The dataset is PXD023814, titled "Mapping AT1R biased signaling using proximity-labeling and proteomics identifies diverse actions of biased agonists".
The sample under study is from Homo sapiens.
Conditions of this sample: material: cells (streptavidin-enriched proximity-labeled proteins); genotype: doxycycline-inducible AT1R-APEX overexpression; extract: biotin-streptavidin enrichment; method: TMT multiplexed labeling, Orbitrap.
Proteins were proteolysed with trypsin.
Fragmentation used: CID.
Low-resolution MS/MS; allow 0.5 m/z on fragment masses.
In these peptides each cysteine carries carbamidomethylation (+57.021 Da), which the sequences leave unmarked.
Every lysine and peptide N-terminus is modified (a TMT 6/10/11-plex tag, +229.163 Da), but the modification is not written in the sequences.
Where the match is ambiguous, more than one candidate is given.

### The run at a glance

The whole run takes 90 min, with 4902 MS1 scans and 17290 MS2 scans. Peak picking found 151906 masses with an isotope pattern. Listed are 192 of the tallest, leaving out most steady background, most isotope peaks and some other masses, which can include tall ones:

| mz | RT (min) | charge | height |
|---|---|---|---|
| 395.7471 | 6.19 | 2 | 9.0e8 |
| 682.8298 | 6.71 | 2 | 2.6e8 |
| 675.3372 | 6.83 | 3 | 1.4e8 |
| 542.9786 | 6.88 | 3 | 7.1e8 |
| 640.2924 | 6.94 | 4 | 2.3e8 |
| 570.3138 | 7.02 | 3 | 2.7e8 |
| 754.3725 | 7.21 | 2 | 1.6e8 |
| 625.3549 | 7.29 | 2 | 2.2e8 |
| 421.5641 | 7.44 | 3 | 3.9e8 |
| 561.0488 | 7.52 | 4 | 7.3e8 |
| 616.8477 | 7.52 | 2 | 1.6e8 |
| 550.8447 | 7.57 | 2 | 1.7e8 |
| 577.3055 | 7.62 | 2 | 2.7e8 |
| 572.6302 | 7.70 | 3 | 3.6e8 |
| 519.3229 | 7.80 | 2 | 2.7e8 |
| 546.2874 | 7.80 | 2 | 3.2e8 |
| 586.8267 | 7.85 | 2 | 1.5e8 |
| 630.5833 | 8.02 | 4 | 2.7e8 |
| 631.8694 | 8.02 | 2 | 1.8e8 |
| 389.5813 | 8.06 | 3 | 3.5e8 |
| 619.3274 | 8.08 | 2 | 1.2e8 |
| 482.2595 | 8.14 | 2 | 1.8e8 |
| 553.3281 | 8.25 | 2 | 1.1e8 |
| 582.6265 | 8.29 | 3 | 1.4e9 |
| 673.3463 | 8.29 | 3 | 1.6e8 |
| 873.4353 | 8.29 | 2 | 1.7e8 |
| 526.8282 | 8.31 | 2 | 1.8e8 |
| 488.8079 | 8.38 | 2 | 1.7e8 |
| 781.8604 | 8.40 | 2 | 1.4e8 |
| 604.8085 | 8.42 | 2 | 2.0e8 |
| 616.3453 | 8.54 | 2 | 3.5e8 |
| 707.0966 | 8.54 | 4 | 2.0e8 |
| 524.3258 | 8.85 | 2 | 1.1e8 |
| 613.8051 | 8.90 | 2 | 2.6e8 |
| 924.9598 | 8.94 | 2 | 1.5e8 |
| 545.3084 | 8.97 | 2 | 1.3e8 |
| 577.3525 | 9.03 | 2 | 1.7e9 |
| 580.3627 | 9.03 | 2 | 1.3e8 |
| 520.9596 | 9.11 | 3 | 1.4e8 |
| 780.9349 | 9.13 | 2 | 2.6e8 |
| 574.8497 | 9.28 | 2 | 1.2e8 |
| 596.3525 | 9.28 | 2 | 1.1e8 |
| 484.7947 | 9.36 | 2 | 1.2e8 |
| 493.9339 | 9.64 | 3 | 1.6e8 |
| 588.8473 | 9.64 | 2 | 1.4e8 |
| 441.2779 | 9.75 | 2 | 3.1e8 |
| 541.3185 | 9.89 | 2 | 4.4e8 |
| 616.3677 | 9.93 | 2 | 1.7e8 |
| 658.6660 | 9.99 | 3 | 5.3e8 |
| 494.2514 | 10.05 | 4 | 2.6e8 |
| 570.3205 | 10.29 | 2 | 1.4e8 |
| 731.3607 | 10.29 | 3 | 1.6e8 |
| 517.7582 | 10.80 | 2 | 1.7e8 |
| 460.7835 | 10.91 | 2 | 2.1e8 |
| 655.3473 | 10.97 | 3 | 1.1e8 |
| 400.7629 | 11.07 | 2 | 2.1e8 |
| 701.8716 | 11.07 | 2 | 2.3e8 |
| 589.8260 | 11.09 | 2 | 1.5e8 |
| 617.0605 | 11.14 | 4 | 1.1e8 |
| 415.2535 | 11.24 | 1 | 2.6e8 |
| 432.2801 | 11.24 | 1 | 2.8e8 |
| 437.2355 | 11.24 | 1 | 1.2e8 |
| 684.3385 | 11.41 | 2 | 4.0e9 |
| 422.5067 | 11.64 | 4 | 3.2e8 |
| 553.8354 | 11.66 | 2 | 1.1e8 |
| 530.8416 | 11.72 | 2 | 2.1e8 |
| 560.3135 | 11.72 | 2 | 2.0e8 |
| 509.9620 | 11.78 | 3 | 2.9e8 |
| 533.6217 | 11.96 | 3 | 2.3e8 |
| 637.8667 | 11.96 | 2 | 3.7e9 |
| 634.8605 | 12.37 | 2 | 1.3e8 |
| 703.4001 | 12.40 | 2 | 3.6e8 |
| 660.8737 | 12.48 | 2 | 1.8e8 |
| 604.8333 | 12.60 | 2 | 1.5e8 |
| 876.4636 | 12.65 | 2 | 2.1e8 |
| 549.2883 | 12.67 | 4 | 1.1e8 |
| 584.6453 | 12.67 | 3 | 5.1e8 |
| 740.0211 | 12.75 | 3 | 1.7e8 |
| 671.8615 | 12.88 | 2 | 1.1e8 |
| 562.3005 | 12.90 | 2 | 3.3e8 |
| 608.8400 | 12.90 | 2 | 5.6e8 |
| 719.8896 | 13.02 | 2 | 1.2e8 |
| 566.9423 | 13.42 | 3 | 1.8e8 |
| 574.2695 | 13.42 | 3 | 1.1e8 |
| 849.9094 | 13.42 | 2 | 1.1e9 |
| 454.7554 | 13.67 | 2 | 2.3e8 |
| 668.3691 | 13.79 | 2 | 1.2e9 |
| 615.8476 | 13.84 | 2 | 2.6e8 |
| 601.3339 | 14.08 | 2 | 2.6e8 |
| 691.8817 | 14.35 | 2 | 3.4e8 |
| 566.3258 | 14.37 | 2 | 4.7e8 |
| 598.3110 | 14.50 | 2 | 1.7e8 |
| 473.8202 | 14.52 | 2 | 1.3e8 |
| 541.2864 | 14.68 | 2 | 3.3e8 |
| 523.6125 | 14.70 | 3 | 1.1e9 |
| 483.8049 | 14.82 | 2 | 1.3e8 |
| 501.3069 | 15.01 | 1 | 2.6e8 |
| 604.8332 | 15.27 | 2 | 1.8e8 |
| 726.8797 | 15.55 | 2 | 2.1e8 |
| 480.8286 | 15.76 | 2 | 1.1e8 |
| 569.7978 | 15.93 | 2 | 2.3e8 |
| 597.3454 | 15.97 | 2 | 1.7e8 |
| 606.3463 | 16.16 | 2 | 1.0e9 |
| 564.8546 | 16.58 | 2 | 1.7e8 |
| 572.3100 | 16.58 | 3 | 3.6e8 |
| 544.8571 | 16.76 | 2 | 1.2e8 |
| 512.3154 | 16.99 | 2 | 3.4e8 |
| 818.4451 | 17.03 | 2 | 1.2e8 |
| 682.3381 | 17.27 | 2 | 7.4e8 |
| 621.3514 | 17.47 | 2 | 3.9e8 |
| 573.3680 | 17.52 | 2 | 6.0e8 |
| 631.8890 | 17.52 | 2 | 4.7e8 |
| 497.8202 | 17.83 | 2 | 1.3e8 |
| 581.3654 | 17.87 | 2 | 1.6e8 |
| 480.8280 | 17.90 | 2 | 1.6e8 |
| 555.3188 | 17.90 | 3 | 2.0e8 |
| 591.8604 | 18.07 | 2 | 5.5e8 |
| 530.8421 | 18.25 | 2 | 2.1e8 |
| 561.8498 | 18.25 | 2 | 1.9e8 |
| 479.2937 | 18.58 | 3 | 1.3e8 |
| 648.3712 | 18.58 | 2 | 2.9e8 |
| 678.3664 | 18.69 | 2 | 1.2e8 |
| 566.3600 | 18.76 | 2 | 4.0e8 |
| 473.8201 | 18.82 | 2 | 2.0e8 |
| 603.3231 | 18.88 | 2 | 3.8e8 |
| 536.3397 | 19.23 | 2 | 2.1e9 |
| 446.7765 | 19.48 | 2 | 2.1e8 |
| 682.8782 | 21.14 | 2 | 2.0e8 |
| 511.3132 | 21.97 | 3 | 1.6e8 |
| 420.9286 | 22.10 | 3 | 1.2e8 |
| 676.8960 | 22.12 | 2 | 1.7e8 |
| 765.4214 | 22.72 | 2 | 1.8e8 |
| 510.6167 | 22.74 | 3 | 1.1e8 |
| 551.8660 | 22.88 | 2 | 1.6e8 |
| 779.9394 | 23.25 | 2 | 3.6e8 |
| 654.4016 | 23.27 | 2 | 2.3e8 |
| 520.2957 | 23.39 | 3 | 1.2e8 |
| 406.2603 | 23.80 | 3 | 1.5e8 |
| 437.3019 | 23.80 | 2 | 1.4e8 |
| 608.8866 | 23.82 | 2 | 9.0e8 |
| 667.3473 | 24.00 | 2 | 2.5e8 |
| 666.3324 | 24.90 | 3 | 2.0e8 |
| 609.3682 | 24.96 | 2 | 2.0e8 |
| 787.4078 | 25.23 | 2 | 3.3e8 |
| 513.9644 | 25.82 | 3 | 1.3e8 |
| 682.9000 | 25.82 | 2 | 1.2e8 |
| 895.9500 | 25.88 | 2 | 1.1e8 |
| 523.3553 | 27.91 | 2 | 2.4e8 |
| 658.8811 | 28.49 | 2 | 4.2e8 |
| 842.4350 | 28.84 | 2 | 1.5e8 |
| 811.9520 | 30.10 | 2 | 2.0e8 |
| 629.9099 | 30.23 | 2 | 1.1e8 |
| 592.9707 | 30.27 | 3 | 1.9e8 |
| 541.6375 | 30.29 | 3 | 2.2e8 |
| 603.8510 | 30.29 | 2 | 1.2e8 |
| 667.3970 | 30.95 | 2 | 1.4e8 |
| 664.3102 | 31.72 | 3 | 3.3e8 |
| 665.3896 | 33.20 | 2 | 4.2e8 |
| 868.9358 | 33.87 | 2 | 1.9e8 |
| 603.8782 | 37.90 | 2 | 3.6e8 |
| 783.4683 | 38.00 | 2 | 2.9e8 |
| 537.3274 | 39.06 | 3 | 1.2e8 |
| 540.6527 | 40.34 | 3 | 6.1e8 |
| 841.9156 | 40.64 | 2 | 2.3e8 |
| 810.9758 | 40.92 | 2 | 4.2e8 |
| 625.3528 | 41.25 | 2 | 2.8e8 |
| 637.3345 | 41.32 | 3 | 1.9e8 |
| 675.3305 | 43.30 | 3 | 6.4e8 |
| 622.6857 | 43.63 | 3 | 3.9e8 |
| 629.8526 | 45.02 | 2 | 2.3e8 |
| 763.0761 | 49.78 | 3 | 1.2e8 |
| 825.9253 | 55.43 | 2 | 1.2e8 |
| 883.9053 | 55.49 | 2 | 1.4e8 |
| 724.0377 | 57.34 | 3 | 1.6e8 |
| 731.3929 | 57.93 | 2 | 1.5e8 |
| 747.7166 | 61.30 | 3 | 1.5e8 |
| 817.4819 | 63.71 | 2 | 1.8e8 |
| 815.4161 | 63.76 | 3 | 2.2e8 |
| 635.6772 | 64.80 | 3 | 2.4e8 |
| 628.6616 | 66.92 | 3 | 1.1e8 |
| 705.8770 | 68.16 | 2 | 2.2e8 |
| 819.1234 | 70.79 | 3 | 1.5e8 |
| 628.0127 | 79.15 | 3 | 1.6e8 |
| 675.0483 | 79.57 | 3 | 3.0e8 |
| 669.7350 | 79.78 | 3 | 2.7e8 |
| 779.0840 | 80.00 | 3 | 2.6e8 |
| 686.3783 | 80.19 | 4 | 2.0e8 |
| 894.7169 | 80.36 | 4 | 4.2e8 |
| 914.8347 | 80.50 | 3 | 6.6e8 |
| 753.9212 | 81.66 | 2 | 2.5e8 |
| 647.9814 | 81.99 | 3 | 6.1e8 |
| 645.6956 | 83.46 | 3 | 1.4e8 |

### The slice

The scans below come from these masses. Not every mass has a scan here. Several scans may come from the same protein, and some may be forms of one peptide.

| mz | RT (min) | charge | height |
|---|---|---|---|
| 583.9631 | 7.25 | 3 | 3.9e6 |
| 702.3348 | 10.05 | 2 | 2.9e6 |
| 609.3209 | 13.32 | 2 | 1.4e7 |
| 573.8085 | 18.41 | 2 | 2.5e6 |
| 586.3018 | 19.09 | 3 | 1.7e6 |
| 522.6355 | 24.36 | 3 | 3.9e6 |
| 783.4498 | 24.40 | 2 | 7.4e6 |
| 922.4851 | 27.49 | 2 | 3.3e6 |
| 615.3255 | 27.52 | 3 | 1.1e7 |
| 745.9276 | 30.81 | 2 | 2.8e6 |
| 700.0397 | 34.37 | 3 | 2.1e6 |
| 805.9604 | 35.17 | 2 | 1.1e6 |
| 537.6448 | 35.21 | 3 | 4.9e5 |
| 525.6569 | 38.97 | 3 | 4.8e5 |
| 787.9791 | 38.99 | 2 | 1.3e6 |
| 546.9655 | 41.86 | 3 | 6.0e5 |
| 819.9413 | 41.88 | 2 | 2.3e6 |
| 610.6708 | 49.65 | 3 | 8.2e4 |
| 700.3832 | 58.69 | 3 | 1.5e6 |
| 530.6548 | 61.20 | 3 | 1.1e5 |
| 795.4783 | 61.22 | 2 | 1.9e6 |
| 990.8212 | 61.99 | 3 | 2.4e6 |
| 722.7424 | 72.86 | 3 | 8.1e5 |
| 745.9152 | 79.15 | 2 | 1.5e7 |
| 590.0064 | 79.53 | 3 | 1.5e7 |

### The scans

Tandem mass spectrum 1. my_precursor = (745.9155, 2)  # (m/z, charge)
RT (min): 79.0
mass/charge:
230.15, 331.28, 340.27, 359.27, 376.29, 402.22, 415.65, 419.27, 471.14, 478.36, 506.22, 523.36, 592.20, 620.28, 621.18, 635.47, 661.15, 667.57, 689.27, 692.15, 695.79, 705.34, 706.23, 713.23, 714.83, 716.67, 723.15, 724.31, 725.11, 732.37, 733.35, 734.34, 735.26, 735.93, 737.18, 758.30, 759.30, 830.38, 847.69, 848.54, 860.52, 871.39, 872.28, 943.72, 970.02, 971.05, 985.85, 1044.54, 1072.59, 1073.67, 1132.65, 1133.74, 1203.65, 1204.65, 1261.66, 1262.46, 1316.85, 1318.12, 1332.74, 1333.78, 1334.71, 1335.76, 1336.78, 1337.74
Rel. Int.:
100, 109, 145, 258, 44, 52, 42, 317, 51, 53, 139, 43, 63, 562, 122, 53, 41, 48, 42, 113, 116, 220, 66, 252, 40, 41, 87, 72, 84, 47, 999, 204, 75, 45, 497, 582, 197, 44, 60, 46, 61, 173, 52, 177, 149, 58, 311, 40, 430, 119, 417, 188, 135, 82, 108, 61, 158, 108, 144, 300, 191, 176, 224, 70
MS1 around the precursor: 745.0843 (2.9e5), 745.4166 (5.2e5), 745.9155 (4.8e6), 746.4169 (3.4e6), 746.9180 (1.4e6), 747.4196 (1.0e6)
Rank 1: EFNIPLEMLR [99%]
Protein: Phosphatidylinositol 4-kinase alpha (PI4KA, P42356)
Interpreted peaks: 733.35: b4+, 758.30: y6+, 620.28: b3+, 737.18: p-H2O++, 1072.59: b7+, 1132.65: y9+, 419.27: y3+, 985.85: y8+, 359.27: b1+, 705.34: a4+, 734.34: b4+ M+1, 759.30: y6+ M+1, 1133.74: y9+ M+1, 943.72: b6+, 871.39: y7+, 1316.85: b9+, 506.22: b2+, 1203.65: b8+, 621.18: b3+ M+1, 1073.67: b7+ M+1, 331.28: a1+, 1204.65: b8+ M+1, 592.20: a3+, 478.36: a2+, 872.28: y7+ M+1, 402.22: y3-NH3+, 830.38: b5+, 1044.54: a7+

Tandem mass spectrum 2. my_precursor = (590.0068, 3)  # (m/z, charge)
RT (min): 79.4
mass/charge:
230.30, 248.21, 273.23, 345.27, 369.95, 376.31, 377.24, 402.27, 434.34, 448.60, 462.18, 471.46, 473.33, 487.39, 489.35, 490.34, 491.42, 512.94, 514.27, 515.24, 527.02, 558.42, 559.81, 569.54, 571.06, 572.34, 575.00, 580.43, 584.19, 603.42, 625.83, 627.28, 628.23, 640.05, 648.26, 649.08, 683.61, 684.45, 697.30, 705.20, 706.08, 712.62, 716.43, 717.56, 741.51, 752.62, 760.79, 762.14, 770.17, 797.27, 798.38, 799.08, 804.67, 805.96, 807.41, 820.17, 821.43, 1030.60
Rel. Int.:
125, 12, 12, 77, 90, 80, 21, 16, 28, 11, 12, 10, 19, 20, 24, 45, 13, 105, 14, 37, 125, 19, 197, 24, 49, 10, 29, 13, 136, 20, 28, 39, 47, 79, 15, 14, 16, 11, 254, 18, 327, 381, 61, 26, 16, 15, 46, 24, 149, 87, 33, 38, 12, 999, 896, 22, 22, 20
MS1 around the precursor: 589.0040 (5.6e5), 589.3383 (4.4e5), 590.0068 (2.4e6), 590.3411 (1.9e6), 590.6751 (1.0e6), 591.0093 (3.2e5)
Rank 1: DGIILCELINK with a sodium ion in place of a proton (+21.982 Da); the site is not settled [90%]
Protein: Calponin-3 (CNN3, Q15417)
Interpreted peaks: 712.62: y10++, 697.30: b10++, 584.19: p-H2O+++, 527.02: b7++, 376.31: y1+, 640.05: b9++, 345.27: b1+, 716.43: y4+, 571.06: y7++, 628.23: b4+, 490.34: y2+, 627.28: y8++, 515.24: b3+, 434.34: y5++, 717.56: y4+ M+1, 377.24: y1+ M+1, 603.42: y3+, 487.39: a3+, 491.42: y2+ M+1

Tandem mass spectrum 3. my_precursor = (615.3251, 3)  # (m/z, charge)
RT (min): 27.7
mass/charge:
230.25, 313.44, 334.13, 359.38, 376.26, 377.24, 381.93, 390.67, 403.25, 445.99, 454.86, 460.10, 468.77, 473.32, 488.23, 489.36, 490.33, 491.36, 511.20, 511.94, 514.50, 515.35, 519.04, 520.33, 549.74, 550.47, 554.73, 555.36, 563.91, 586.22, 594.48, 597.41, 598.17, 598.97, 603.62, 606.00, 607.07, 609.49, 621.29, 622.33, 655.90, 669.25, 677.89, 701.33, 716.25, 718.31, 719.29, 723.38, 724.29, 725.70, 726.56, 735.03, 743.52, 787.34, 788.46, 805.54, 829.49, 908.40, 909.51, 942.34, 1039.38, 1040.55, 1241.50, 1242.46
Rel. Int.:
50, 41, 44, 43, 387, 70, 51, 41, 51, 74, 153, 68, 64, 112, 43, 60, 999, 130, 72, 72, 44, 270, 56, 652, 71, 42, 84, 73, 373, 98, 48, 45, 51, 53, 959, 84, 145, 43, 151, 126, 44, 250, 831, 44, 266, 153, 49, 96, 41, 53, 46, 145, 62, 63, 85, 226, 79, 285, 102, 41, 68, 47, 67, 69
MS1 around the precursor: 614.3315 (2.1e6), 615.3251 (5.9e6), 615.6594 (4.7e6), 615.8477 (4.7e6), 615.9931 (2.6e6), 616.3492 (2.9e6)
Rank 1: FSGTTGQMSDLNK [99%]
Protein: Phosphatidylinositol 4-kinase alpha (PI4KA, P42356)
Interpreted peaks: 490.33: y2+, 603.62: y3+ or y9-NH3++, 677.89: b11++, 520.33: b8++, 376.26: y1+, 563.91: b9++, 908.40: b7+, 805.54: y5+, 718.31: y4+, 454.86: b7++, 621.29: b10++, 735.03: b12++, 491.36: y2+ M+1, 473.32: y2-NH3+, 909.51: b7+ M+1, 723.38: b5+, 788.46: y5-NH3+, 554.73: b9-H2O++, 511.20: b8-H2O++, 1039.38: b8+, 1241.50: b10+, 468.77: y6++, 403.25: y5++, 719.29: y4+ M+1, 1040.55: b8+ M+1, 390.67: b6++, 724.29: b5+ M+1

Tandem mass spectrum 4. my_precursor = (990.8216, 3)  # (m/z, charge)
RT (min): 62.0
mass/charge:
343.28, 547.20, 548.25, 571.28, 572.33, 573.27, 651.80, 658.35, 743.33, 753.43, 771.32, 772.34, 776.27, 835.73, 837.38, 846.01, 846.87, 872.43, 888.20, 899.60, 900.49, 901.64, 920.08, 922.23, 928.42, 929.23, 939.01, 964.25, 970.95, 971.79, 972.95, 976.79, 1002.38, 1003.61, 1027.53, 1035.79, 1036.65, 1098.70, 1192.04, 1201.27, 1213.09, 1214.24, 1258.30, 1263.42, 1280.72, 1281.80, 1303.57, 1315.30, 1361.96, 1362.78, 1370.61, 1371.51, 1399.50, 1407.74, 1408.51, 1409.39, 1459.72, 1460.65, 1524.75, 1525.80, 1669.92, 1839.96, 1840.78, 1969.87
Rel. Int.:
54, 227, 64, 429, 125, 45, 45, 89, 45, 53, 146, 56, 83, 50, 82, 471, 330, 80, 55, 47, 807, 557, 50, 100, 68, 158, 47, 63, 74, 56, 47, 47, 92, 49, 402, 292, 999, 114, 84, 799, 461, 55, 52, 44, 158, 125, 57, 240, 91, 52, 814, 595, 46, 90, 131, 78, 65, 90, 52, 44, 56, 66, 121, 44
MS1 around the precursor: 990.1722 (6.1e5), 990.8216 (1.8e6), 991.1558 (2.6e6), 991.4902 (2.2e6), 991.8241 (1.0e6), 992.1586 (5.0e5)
Rank 1: LLDSLEPPGEPGPSTNIPENDTVDGR with a sodium ion in place of a proton (+21.982 Da); the site is not settled [40%]
Protein: Protein TFG (TFG, Q92734), if the peptide is right
Interpreted peaks: 1370.61: b24++, 571.28: b3+, 547.20: y5+, 771.32: b5+, 572.33: b3+ M+1, 1002.38: y9+, 658.35: b4+, 1192.04: y23-NH3++ or y23-H2O++, 776.27: y7+, 548.25: y5+ M+1, 1303.57: b23-H2O++, 772.34: b5+ M+1, 343.28: b1+, 753.43: b5-H2O+, 1258.30: y24++, 899.60: y17++, 743.33: a5+, 651.80: b10++

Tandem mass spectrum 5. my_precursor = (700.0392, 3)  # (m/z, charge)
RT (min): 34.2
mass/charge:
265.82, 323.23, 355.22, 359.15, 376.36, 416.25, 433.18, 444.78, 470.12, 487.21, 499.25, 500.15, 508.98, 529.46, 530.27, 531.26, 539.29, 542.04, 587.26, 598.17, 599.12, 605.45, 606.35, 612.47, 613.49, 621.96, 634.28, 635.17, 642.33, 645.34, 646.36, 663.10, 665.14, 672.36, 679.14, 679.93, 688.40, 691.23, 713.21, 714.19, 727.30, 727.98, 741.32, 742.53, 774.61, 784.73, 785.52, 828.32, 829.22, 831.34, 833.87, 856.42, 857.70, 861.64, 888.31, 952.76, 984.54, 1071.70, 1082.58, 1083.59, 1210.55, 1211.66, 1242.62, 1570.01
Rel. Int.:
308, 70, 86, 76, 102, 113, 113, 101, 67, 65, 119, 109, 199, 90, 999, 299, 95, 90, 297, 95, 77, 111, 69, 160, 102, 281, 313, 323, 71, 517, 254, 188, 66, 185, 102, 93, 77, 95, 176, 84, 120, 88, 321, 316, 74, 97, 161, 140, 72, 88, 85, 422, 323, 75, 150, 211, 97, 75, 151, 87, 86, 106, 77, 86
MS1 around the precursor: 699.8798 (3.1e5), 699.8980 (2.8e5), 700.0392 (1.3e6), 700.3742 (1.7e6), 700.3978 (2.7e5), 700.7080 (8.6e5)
Rank 1: GVLLEDPEQGGEDPGK [99%]
Protein: Phosphatase and actin regulator 4 (PHACTR4, Q8IZ21)
Interpreted peaks: 530.27: y3+, 645.34: y4+, 856.42: b6+, 741.32: b5+, 634.28: b10++, 265.82: y3++, 531.26: y3+ M+1, 621.96: y10++, 646.36: y4+ M+1, 508.98: y8++, 663.10: b11++, 612.47: b4+, 1082.58: b8+, 888.31: y7+, 727.30: b12++, 499.25: b3+, 433.18: y2+, 416.25: y6++ or y2-NH3+, 679.14: y11++, 444.78: y7++, 784.73: b13++, 542.04: b8++, 831.34: y6+, 1083.59: b8+ M+1, 1210.55: b9+, 833.87: b14++, 1242.62: y10+, 359.15: y1-NH3+, 323.23: y4++

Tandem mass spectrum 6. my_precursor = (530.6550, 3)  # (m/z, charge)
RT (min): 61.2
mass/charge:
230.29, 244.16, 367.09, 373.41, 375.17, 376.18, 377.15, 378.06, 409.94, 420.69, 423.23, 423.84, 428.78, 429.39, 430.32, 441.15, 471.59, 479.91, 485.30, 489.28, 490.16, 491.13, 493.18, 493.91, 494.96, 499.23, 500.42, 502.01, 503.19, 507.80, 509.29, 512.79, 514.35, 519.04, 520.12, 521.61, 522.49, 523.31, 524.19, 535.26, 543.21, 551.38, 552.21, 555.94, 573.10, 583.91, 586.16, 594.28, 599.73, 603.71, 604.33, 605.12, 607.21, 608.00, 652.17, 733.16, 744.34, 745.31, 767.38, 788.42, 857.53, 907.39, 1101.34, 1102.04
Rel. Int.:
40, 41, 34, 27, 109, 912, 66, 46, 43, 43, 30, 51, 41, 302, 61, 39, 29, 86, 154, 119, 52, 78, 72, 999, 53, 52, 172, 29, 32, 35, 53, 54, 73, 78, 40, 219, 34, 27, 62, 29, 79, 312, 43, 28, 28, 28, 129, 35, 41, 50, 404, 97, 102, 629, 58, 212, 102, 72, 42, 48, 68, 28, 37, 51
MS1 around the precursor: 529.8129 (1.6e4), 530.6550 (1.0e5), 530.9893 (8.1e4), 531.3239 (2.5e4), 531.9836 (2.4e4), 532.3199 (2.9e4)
Rank 1: LSVTNLEDLK [99%]
Protein: Diacylglycerol lipase-beta (DAGLB, Q8NCG7)
Interpreted peaks: 493.91: b7++, 376.18: y1+, 608.00: b9++, 604.33: y3+, 551.38: b8++, 429.39: b6++, 733.16: y4+, 489.28: y2+, 744.34: b5+, 857.53: b6+, 377.15: y1+ M+1, 490.16: y2+ M+1, 423.84: y5++

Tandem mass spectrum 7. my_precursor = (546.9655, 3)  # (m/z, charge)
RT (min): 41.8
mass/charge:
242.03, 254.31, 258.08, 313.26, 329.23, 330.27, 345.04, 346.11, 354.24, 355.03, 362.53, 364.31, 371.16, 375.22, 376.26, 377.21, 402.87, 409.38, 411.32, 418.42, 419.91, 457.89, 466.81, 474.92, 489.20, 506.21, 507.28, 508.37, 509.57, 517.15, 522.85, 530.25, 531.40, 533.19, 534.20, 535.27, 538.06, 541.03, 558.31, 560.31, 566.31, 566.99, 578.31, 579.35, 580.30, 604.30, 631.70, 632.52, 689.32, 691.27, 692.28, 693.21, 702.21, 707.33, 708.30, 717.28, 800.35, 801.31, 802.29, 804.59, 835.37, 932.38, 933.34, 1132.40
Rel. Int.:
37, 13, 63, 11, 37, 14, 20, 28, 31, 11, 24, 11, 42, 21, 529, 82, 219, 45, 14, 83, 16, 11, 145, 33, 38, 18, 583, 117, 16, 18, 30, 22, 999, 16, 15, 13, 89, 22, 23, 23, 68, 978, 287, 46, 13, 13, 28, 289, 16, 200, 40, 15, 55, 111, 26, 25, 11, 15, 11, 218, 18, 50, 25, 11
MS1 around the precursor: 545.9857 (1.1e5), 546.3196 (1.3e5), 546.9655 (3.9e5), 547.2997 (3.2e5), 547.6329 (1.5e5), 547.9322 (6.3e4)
Rank 1: CGMILQEAMK [99%]
Protein: Phosphatidylinositol 4-kinase alpha (PI4KA, P42356)
Interpreted peaks: 531.40: y7++ or b7++, 566.99: b8++, 507.28: y2+, 376.26: y1+, 632.52: b9++, 578.31: y3+, 402.87: b5++, 804.59: b5+, 691.27: b4+, 466.81: b6++, 508.37: y2+ M+1, 707.33: y4+, 418.42: y5++, 377.21: y1+ M+1, 932.38: b6+, 579.35: y3+ M+1, 409.38: y5-H2O++, 692.28: b4+ M+1, 489.20: y2-H2O+, 474.92: y6++, 354.24: y4++, 708.30: y4+ M+1, 933.34: b6+ M+1, 541.03: p-H2O+++, 835.37: y5+

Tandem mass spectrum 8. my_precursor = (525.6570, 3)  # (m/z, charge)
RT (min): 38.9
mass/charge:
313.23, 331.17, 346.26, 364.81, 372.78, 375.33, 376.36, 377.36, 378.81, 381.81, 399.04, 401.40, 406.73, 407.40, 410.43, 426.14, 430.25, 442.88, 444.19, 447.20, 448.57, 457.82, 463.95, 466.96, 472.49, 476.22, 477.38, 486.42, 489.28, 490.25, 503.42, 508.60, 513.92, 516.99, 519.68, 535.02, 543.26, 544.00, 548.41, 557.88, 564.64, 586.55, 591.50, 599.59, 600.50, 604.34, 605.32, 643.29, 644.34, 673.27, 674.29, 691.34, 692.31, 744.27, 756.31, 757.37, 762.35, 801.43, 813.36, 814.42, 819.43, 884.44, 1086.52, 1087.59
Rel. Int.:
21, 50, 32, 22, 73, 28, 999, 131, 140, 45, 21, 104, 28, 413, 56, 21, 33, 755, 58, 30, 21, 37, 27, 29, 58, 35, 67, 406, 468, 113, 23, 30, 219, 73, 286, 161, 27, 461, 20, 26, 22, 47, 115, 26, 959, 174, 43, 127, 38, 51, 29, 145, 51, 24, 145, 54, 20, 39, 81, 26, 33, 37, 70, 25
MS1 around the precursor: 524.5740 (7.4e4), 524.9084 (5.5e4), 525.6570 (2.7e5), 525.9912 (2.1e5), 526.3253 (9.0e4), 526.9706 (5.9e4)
Rank 1: TVVNIGASDLK [99%]
Protein: Plastin-1 (PLS1, Q14651)
Interpreted peaks: 376.36: y1+, 600.50: b10++, 442.88: b7++, 489.28: y2+, 544.00: b9++, 407.40: b6++, 486.42: b8++, 519.68: p-H2O+++, 604.34: y3+, 535.02: b9-H2O++, 756.31: b5+, 691.34: y4+, 378.81: b5++, 377.36: y1+ M+1, 643.29: b4+, 591.50: b10-H2O++, 490.25: y2+ M+1, 401.40: y6-H2O++, 813.36: b6+, 1086.52: b9+, 757.37: b5+ M+1, 692.31: y4+ M+1, 331.17: b1+, 381.81: y5++, 605.32: y3+ M+1, 801.43: y6-H2O+, 644.34: b4+ M+1, 884.44: b7+, 819.43: y6+, 430.25: b2+, 814.42: b6+ M+1, 1087.59: b9+ M+1, 762.35: y5+

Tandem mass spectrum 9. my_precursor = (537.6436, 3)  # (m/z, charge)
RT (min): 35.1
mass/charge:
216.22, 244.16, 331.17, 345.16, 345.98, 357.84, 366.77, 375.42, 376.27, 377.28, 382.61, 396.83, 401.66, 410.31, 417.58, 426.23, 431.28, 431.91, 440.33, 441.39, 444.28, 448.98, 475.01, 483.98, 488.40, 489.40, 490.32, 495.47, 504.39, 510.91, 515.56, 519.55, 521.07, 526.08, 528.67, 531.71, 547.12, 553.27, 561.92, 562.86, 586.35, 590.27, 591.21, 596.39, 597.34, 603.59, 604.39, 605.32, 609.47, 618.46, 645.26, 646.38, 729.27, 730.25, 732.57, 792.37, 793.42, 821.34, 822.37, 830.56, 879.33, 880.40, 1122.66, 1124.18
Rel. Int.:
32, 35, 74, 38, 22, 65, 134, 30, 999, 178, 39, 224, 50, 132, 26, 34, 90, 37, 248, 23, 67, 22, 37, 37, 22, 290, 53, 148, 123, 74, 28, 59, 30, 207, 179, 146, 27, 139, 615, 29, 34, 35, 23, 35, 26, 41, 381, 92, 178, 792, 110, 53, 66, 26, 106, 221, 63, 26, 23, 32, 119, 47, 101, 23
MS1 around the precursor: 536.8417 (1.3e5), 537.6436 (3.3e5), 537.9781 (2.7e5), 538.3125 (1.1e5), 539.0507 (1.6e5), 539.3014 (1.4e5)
Rank 1: TISNFSQDIK [99%]
Protein: Plastin-1 (PLS1, Q14651)
Interpreted peaks: 376.27: y1+, 618.46: b9++, 561.92: b8++, 604.39: y3+, 489.40: y2+, 440.33: b6++, 396.83: b5++, 792.37: b5+, 609.47: b9-H2O++, 377.28: y1+ M+1, 495.47: b7-H2O++, 553.27: b8-H2O++ or b8-NH3++, 366.77: y4++, 410.31: y5++, 504.39: b7++, 879.33: b6+, 645.26: b4+, 732.57: y4+, 1122.66: b8+, 605.32: y3+ M+1, 431.28: b6-H2O++, 331.17: b1+, 444.28: b2+, 793.42: b5+ M+1, 490.32: y2+ M+1, 646.38: b4+ M+1, 880.40: b6+ M+1, 483.98: y6++, 426.23: b2-H2O+, 586.35: y3-H2O+

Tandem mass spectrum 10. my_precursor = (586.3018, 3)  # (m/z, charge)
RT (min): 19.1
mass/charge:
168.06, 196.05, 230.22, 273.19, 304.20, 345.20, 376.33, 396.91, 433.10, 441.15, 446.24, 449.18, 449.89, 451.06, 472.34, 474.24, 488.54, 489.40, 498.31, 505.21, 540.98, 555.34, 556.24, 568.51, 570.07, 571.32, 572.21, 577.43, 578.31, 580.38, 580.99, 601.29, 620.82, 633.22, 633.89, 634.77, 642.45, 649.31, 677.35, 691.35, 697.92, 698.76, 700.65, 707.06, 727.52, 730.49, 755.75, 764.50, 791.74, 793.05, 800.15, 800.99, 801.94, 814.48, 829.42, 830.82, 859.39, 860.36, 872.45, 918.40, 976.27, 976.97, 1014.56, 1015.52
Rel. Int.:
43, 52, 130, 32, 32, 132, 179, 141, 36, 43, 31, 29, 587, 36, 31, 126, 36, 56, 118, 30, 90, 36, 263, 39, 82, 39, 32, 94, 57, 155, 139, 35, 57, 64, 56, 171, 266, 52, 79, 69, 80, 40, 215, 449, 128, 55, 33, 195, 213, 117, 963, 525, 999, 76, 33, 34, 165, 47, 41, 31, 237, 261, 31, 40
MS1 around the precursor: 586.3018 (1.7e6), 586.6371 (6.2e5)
Rank 1: DEQGAENLCIK + a sodium ion in place of a proton (+21.982 Da) (site open) [90%]
Protein: Phosphatidylinositol 4-kinase alpha (PI4KA, P42356)
Interpreted peaks: 707.06: y10++, 642.45: y9++, 376.33: y1+, 634.77: b9++, 580.38: p-H2O+++, 345.20: b1+, 474.24: b2+, 498.31: b7++, 540.98: y7-H2O++, 691.35: b10++, 489.40: y2+, 730.49: b5+, 649.31: y3+, 441.15: b6++, 472.34: y2-NH3+, 446.24: a2+

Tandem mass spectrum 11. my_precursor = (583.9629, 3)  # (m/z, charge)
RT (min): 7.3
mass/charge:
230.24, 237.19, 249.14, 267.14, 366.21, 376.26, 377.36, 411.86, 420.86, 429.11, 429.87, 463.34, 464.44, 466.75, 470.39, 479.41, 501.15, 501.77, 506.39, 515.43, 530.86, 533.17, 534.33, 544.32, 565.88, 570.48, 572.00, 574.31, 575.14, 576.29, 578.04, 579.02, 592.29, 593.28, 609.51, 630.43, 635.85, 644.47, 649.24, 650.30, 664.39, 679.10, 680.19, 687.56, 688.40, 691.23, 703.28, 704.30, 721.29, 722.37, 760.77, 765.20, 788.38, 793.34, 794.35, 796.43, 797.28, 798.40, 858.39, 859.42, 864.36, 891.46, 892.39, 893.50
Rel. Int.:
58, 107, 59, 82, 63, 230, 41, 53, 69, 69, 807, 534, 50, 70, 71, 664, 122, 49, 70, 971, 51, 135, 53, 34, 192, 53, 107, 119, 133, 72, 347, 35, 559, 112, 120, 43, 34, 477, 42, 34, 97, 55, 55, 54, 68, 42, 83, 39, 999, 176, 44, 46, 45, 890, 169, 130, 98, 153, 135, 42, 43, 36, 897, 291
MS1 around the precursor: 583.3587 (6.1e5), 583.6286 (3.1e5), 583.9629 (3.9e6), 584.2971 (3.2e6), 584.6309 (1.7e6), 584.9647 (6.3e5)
Rank 1: SSEMEVHEESK [99%]
Protein: Phosphatase and actin regulator 4 (PHACTR4, Q8IZ21)
Interpreted peaks: 721.29: y4+, 515.43: b7++, 892.39: b6+, 793.34: b5+, 429.87: y5++, 479.41: y6++, 592.29: y3+, 463.34: y2+, 644.47: b9++, 578.04: p-H2O+++, 893.50: b6+ M+1, 376.26: y1+, 722.37: y4+ M+1, 794.35: b5+ M+1, 858.39: y5+, 533.17: b3+, 609.51: y8++, 574.31: y3-H2O+, 593.28: y3+ M+1, 664.39: b4+, 703.28: y4-H2O+, 267.14: b3++, 534.33: b3+ M+1, 464.44: y2+ M+1, 859.42: y5+ M+1, 377.36: y1+ M+1

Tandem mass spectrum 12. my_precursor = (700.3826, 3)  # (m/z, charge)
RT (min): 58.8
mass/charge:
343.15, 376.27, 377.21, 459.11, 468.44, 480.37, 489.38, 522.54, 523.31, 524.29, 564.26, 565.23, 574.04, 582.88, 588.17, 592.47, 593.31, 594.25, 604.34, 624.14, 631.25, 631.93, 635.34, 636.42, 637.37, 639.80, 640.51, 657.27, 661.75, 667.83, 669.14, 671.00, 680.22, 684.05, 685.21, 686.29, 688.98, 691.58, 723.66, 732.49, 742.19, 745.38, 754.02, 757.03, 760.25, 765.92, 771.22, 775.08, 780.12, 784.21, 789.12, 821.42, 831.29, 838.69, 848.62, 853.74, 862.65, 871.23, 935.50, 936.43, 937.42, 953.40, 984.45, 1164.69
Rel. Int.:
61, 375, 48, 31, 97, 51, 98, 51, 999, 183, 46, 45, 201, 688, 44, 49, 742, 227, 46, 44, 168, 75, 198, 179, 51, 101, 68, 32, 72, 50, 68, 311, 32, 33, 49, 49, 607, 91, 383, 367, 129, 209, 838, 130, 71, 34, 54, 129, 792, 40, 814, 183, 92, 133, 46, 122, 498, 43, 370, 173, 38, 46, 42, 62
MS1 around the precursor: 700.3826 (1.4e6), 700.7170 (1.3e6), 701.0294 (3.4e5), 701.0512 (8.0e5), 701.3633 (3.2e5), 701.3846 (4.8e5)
Rank 1: HLIPMNPNDDSLFK [99%]
Protein: Plastin-1 (PLS1, Q14651)
Interpreted peaks: 523.31: y2+, 754.02: y11++, 789.12: b12++, 780.12: b12-H2O++, 593.31: b3+, 582.88: y8++, 688.98: b10++, 862.65: b13++, 376.27: y1+, 935.50: b6+, 732.49: b11++, 594.25: b3+ M+1, 574.04: b8++, 821.42: b5+ or y5-NH3+, 524.29: y2+ M+1, 636.42: y3+, 631.25: b9++ or y9-NH3++, 639.80: y9++, 468.44: b6++, 1164.69: y8+, 480.37: b2+, 637.37: y3+ M+1, 377.21: y1+ M+1, 953.40: y6+

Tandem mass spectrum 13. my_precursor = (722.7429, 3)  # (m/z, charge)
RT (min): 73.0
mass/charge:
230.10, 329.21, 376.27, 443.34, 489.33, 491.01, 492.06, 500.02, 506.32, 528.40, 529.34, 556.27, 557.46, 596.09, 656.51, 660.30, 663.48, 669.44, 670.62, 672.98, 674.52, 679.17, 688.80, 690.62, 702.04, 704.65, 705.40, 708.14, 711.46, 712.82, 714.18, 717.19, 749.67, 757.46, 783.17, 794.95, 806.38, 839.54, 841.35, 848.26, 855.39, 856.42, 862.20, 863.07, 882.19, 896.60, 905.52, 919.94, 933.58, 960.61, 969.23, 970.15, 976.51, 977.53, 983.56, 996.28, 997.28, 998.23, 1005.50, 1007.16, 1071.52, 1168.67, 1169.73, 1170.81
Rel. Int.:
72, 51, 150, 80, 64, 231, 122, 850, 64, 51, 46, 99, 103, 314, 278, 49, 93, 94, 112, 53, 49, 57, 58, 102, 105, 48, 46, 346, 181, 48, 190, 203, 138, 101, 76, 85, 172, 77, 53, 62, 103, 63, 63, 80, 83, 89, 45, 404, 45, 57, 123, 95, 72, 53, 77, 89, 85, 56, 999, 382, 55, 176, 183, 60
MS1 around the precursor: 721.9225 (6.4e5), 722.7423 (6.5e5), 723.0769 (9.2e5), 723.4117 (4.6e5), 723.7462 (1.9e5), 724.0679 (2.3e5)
Rank 1: none found

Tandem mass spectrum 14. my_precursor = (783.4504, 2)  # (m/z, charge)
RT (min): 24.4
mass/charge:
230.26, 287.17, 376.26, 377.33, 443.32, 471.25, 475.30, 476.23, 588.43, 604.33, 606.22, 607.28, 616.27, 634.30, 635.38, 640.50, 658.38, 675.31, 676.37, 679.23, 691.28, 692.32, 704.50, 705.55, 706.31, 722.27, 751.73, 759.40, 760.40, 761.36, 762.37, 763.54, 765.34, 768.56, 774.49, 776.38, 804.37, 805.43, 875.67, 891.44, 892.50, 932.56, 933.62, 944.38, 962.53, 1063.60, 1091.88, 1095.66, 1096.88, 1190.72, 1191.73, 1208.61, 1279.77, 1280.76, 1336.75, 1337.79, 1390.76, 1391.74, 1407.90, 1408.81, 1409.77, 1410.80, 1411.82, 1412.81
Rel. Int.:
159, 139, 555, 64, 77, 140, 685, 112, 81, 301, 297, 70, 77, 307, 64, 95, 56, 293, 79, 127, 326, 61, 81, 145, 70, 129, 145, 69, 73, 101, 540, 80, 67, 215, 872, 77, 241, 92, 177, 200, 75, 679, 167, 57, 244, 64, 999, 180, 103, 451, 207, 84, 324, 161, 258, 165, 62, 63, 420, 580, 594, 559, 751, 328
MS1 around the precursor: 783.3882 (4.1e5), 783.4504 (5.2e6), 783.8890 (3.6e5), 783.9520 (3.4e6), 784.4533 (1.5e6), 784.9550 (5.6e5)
Rank 1: GPSYGLSAEVK [99%]
Protein: Calponin-3 (CNN3, Q15417) (or a close relative)
Interpreted peaks: 774.49: p-H2O++, 475.30: y2+, 932.56: y7+, 376.26: y1+, 762.37: y5+, 1190.72: b10+, 691.28: b5+, 1279.77: y10+, 634.30: b4+, 604.33: y3+, 606.22: a4+, 675.31: y4+, 962.53: b8+, 804.37: b6+, 1191.73: b10+ M+1, 891.44: b7+, 1095.66: y8+, 875.67: y6+, 933.62: y7+ M+1, 1280.76: y10+ M+1, 471.25: b3+, 287.17: b1+, 476.23: y2+ M+1, 640.50: y10++, 805.43: b6+ M+1, 763.54: y5+ M+1, 676.37: y4+ M+1, 443.32: a3+, 776.38: a6+, 616.27: b4-H2O+, 892.50: b7+ M+1, 635.38: b4+ M+1, 377.33: y1+ M+1, 1063.60: a9+, 692.32: b5+ M+1, 944.38: b8-H2O+, 658.38: y4-NH3+

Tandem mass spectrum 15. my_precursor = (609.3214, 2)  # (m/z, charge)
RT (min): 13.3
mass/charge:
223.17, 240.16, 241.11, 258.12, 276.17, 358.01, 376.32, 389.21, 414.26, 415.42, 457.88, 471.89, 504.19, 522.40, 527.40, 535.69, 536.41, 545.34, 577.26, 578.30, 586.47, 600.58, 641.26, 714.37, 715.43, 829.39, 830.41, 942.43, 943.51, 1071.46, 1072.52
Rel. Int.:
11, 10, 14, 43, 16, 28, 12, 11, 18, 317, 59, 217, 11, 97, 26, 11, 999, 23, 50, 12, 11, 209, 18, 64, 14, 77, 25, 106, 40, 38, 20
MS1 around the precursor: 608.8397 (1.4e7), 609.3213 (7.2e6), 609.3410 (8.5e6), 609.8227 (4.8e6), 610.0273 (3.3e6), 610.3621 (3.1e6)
Rank 1: AIYHDLEQ [99%]
Protein: Protein kinase C and casein kinase substrate in neurons protein 2 (PACSIN2, Q9UNF0)
Interpreted peaks: 536.41: b7++, 415.42: b5++, 471.89: b6++, 600.58: p-H2O++, 942.43: b6+, 829.39: b5+, 714.37: b4+, 577.26: b3+, 258.12: y2-H2O+, 943.51: b6+ M+1, 1071.46: b7+, 830.41: b5+ M+1, 1072.52: b7+ M+1, 414.26: b2+, 276.17: y2+, 715.43: b4+ M+1, 578.30: b3+ M+1, 389.21: y3+

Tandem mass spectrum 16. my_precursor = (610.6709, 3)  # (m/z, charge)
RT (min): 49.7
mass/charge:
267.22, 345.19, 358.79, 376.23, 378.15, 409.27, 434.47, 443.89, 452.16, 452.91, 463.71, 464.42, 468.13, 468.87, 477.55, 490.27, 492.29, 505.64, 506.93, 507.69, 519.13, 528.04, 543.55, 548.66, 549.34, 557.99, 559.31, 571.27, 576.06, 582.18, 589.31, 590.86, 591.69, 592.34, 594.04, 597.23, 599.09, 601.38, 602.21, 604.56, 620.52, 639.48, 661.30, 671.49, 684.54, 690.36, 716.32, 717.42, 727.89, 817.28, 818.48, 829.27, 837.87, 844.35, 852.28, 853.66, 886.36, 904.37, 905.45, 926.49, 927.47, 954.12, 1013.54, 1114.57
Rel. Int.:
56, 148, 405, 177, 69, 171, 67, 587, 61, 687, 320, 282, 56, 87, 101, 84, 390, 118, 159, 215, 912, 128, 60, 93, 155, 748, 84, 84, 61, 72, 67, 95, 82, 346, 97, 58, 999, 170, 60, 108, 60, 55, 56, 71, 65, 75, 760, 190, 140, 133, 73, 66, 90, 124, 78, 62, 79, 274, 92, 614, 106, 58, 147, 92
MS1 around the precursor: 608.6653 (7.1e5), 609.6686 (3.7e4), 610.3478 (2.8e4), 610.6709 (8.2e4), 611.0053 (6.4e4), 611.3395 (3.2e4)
Rank 1: LSQMQSPIPLTETR [90%]
Protein: Cytoplasmic tRNA 2-thiolation protein 2 (CTU2, Q2VPK5)
Interpreted peaks: 716.32: y6+, 557.99: b8++, 452.91: b6++, 926.49: y8+, 358.79: y6++, 492.29: b7-H2O++, 463.71: y8++, 904.37: b6+, 507.69: y9++, 717.42: y6+ M+1, 409.27: b5++, 1013.54: y9+, 817.28: b5+, 604.56: p-H2O+++, 927.47: y8+ M+1, 1114.57: b8+, 905.45: b6+ M+1, 571.27: y10++, 886.36: b6-H2O+, 818.48: b5+ M+1, 829.27: y7+, 597.23: b9-H2O++, 661.30: a4+

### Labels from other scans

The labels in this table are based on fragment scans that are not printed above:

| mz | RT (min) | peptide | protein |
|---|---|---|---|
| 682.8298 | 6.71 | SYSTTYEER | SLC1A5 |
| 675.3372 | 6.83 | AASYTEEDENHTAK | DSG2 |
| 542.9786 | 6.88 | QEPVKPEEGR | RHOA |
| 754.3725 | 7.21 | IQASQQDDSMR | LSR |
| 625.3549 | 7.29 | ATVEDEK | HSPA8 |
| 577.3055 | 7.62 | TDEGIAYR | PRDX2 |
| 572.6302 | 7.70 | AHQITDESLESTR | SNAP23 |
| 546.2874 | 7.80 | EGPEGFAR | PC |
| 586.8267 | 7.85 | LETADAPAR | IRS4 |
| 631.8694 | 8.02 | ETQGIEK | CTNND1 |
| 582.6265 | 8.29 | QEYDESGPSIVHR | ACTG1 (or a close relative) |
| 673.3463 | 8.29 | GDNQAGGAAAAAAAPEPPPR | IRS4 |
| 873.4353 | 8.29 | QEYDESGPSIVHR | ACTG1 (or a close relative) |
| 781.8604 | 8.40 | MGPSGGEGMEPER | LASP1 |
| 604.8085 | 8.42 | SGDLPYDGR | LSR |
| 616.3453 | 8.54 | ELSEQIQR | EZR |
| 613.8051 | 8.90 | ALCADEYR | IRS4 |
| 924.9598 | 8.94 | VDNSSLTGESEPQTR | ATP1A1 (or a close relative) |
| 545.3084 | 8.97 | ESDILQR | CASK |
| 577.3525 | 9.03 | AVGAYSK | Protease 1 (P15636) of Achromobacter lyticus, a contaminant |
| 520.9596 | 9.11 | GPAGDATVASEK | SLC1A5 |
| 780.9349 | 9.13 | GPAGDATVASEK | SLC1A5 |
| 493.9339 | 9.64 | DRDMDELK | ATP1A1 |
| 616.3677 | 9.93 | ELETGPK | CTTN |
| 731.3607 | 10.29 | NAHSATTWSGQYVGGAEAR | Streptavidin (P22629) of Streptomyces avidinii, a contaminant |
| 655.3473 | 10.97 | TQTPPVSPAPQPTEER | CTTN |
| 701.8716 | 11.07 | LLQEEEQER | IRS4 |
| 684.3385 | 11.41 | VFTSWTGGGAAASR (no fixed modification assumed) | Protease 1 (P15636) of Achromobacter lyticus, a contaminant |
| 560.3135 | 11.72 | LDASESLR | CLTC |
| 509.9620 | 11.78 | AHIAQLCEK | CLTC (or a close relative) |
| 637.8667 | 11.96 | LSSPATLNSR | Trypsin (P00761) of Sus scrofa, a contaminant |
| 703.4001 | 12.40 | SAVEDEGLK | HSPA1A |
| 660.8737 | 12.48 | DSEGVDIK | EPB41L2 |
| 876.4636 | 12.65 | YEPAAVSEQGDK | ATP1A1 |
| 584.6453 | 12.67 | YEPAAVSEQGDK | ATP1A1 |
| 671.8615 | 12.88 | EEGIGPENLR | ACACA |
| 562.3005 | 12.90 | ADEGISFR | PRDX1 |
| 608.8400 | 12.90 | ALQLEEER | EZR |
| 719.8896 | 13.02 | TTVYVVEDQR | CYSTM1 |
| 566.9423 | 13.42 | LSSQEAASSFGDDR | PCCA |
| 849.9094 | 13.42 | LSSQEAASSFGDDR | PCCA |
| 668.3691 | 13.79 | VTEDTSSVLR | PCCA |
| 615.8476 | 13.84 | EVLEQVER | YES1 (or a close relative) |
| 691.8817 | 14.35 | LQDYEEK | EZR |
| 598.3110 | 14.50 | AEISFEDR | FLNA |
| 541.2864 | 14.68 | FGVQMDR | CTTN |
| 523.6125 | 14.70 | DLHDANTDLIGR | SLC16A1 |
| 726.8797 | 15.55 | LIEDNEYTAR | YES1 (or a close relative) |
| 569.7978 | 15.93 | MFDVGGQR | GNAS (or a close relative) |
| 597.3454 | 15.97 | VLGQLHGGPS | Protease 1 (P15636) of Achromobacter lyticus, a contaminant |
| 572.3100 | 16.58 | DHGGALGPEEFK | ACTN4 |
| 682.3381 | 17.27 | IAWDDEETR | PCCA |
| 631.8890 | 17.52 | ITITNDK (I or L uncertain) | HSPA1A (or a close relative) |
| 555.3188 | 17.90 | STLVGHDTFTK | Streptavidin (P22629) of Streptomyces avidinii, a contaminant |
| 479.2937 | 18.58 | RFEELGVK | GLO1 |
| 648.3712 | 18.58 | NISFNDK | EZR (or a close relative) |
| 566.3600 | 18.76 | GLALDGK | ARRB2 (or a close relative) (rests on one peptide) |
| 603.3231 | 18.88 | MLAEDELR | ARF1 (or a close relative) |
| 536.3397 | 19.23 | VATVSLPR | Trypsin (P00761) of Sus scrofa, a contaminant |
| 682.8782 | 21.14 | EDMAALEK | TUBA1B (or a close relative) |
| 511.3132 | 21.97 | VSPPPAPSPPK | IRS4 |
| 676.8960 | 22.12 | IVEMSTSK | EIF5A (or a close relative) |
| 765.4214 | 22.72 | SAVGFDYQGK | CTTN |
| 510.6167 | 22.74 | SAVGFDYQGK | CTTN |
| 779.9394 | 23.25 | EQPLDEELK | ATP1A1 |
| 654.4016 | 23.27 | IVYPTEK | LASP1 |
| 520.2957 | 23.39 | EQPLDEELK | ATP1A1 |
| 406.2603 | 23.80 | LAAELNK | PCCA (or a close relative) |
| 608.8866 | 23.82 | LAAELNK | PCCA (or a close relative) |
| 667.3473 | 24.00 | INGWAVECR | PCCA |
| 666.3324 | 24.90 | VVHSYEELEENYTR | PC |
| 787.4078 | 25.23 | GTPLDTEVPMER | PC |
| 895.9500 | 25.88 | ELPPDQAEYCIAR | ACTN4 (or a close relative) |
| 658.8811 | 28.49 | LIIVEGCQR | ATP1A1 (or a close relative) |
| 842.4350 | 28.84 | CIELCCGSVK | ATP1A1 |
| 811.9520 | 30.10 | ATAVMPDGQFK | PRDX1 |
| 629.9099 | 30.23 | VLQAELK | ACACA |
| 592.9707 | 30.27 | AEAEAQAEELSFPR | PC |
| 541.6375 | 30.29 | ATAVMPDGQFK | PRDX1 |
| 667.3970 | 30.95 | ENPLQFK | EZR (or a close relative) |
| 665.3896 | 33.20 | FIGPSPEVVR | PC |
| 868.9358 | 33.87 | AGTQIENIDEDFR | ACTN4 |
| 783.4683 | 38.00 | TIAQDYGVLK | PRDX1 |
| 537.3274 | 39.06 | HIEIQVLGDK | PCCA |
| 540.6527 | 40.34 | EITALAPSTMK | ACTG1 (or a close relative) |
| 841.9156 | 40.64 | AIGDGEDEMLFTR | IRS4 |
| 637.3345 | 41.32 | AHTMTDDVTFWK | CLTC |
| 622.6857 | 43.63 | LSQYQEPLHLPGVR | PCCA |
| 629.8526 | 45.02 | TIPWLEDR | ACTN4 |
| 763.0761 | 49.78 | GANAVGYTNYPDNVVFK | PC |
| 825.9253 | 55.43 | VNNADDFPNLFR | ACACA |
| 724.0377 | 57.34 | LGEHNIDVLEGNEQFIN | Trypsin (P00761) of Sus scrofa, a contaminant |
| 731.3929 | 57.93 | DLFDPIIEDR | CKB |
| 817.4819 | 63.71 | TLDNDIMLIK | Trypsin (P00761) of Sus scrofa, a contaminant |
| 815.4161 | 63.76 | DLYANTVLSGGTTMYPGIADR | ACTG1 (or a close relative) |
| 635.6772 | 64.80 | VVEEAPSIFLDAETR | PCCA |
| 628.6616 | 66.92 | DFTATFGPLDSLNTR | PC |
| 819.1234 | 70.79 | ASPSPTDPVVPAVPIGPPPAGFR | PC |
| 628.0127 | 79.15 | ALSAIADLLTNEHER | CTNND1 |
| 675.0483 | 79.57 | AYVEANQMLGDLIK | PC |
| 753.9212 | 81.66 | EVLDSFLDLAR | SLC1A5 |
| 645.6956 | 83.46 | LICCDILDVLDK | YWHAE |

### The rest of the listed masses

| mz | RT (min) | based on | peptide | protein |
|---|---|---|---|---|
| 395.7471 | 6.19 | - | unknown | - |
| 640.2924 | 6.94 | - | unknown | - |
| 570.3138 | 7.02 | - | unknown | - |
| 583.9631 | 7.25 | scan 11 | SSEMEVHEESK | PHACTR4 |
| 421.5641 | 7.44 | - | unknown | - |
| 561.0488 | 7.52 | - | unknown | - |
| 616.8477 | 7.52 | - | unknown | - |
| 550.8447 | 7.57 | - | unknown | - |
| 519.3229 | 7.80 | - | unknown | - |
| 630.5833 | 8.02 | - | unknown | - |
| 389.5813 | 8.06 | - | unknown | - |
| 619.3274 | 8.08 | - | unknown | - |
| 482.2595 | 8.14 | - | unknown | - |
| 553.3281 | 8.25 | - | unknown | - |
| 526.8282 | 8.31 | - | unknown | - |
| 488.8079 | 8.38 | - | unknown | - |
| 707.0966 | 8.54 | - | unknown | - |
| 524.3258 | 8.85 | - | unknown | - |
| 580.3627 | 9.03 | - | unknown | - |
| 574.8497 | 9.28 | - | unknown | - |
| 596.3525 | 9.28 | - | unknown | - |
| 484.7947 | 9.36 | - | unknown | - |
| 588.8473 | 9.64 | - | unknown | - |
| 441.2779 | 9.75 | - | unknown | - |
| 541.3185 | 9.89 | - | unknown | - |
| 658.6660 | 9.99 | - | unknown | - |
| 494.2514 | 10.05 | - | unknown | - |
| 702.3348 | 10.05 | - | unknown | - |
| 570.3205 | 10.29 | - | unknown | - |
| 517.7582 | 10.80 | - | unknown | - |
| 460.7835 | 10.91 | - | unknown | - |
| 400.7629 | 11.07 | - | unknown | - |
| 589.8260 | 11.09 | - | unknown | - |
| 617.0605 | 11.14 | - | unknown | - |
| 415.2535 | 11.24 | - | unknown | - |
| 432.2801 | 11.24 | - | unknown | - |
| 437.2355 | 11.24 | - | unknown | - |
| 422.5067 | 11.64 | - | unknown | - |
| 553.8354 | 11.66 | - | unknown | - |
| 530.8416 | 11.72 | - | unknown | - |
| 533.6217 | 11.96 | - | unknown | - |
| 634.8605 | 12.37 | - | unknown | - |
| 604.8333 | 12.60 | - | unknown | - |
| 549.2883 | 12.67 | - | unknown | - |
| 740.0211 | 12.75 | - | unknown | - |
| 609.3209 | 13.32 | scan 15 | AIYHDLEQ | PACSIN2 |
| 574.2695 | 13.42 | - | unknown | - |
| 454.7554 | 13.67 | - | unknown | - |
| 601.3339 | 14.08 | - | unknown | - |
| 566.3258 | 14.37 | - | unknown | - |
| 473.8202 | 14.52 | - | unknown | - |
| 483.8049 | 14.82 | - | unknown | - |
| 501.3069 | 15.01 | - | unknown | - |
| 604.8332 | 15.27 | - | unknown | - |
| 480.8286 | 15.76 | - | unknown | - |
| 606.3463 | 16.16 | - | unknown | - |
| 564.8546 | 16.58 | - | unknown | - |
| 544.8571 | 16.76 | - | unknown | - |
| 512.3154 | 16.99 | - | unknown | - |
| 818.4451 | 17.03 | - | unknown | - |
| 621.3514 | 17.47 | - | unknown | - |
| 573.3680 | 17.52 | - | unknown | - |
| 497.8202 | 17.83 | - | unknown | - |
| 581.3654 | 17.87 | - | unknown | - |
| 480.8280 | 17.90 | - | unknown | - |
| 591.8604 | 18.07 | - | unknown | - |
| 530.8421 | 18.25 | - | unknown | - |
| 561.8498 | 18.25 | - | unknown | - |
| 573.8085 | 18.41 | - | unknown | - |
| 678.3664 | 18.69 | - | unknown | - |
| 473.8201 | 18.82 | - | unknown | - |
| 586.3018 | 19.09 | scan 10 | DEQGAENLCIK and a sodium ion in place of a proton (+21.982 Da), position not fixed by the fragments | PI4KA |
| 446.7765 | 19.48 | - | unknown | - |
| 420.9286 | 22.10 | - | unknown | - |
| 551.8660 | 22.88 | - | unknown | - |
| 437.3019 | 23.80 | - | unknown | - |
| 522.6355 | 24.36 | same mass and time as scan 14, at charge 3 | GPSYGLSAEVK | CNN3 (or a close relative) |
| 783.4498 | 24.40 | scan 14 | GPSYGLSAEVK | CNN3 (or a close relative) |
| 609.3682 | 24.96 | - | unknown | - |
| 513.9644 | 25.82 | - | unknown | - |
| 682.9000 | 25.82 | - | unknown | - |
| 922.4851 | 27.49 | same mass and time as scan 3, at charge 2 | FSGTTGQMSDLNK | PI4KA |
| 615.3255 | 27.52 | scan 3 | FSGTTGQMSDLNK | PI4KA |
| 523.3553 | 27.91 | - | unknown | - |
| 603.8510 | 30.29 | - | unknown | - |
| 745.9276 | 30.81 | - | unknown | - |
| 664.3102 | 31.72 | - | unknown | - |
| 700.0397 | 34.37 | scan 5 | GVLLEDPEQGGEDPGK | PHACTR4 |
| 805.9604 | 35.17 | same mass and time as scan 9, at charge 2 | TISNFSQDIK | PLS1 |
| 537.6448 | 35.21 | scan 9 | TISNFSQDIK | PLS1 |
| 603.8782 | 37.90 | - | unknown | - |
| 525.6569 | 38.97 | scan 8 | TVVNIGASDLK | PLS1 |
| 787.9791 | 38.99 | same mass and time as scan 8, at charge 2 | TVVNIGASDLK | PLS1 |
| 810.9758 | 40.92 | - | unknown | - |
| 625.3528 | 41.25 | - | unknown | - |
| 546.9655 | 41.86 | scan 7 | CGMILQEAMK | PI4KA |
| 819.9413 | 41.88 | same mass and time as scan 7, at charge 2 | CGMILQEAMK | PI4KA |
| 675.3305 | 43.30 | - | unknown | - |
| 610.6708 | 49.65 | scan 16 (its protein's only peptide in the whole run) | LSQMQSPIPLTETR | CTU2 (rests on one peptide) |
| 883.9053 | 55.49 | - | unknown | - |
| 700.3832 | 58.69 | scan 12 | HLIPMNPNDDSLFK | PLS1 |
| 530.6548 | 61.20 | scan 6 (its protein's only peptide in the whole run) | LSVTNLEDLK | DAGLB (rests on one peptide) |
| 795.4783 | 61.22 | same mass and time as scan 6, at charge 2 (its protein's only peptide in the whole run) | LSVTNLEDLK | DAGLB (rests on one peptide) |
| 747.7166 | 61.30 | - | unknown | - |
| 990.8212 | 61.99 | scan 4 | LLDSLEPPGEPGPSTNIPENDTVDGR + a sodium ion in place of a proton (+21.982 Da) (site open) (only a guess) | TFG, if the peptide is right |
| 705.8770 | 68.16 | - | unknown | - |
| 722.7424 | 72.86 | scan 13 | unknown | - |
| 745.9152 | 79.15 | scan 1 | EFNIPLEMLR | PI4KA |
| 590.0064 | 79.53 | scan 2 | DGIILCELINK plus a sodium ion in place of a proton (+21.982 Da), site not determined | CNN3 |
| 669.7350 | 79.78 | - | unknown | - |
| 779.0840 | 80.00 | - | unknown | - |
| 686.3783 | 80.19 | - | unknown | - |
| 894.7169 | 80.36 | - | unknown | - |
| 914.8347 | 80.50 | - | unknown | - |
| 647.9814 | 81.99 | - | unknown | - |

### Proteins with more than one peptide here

- Scans 1, 3, 7 and 10: 4 peptides of Phosphatidylinositol 4-kinase alpha (PI4KA, P42356). These scans cover residues 321-330, 451-461, 1061-1070 and 1159-1171 of its 2102 residues.
- Scans 2 and 14: 2 peptides of Calponin-3 (CNN3, Q15417). These scans cover residues 7-17 and 54-64 of its 329 residues. 1 of the peptides could also come from a close relative.
- Scans 5 and 11: 2 peptides of Phosphatase and actin regulator 4 (PHACTR4, Q8IZ21). These scans cover residues 82-97 and 684-694 of its 702 residues.
- Scans 8, 9 and 12: 3 peptides of Plastin-1 (PLS1, Q14651). These scans cover residues 144-157, 209-219 and 287-296 of its 629 residues.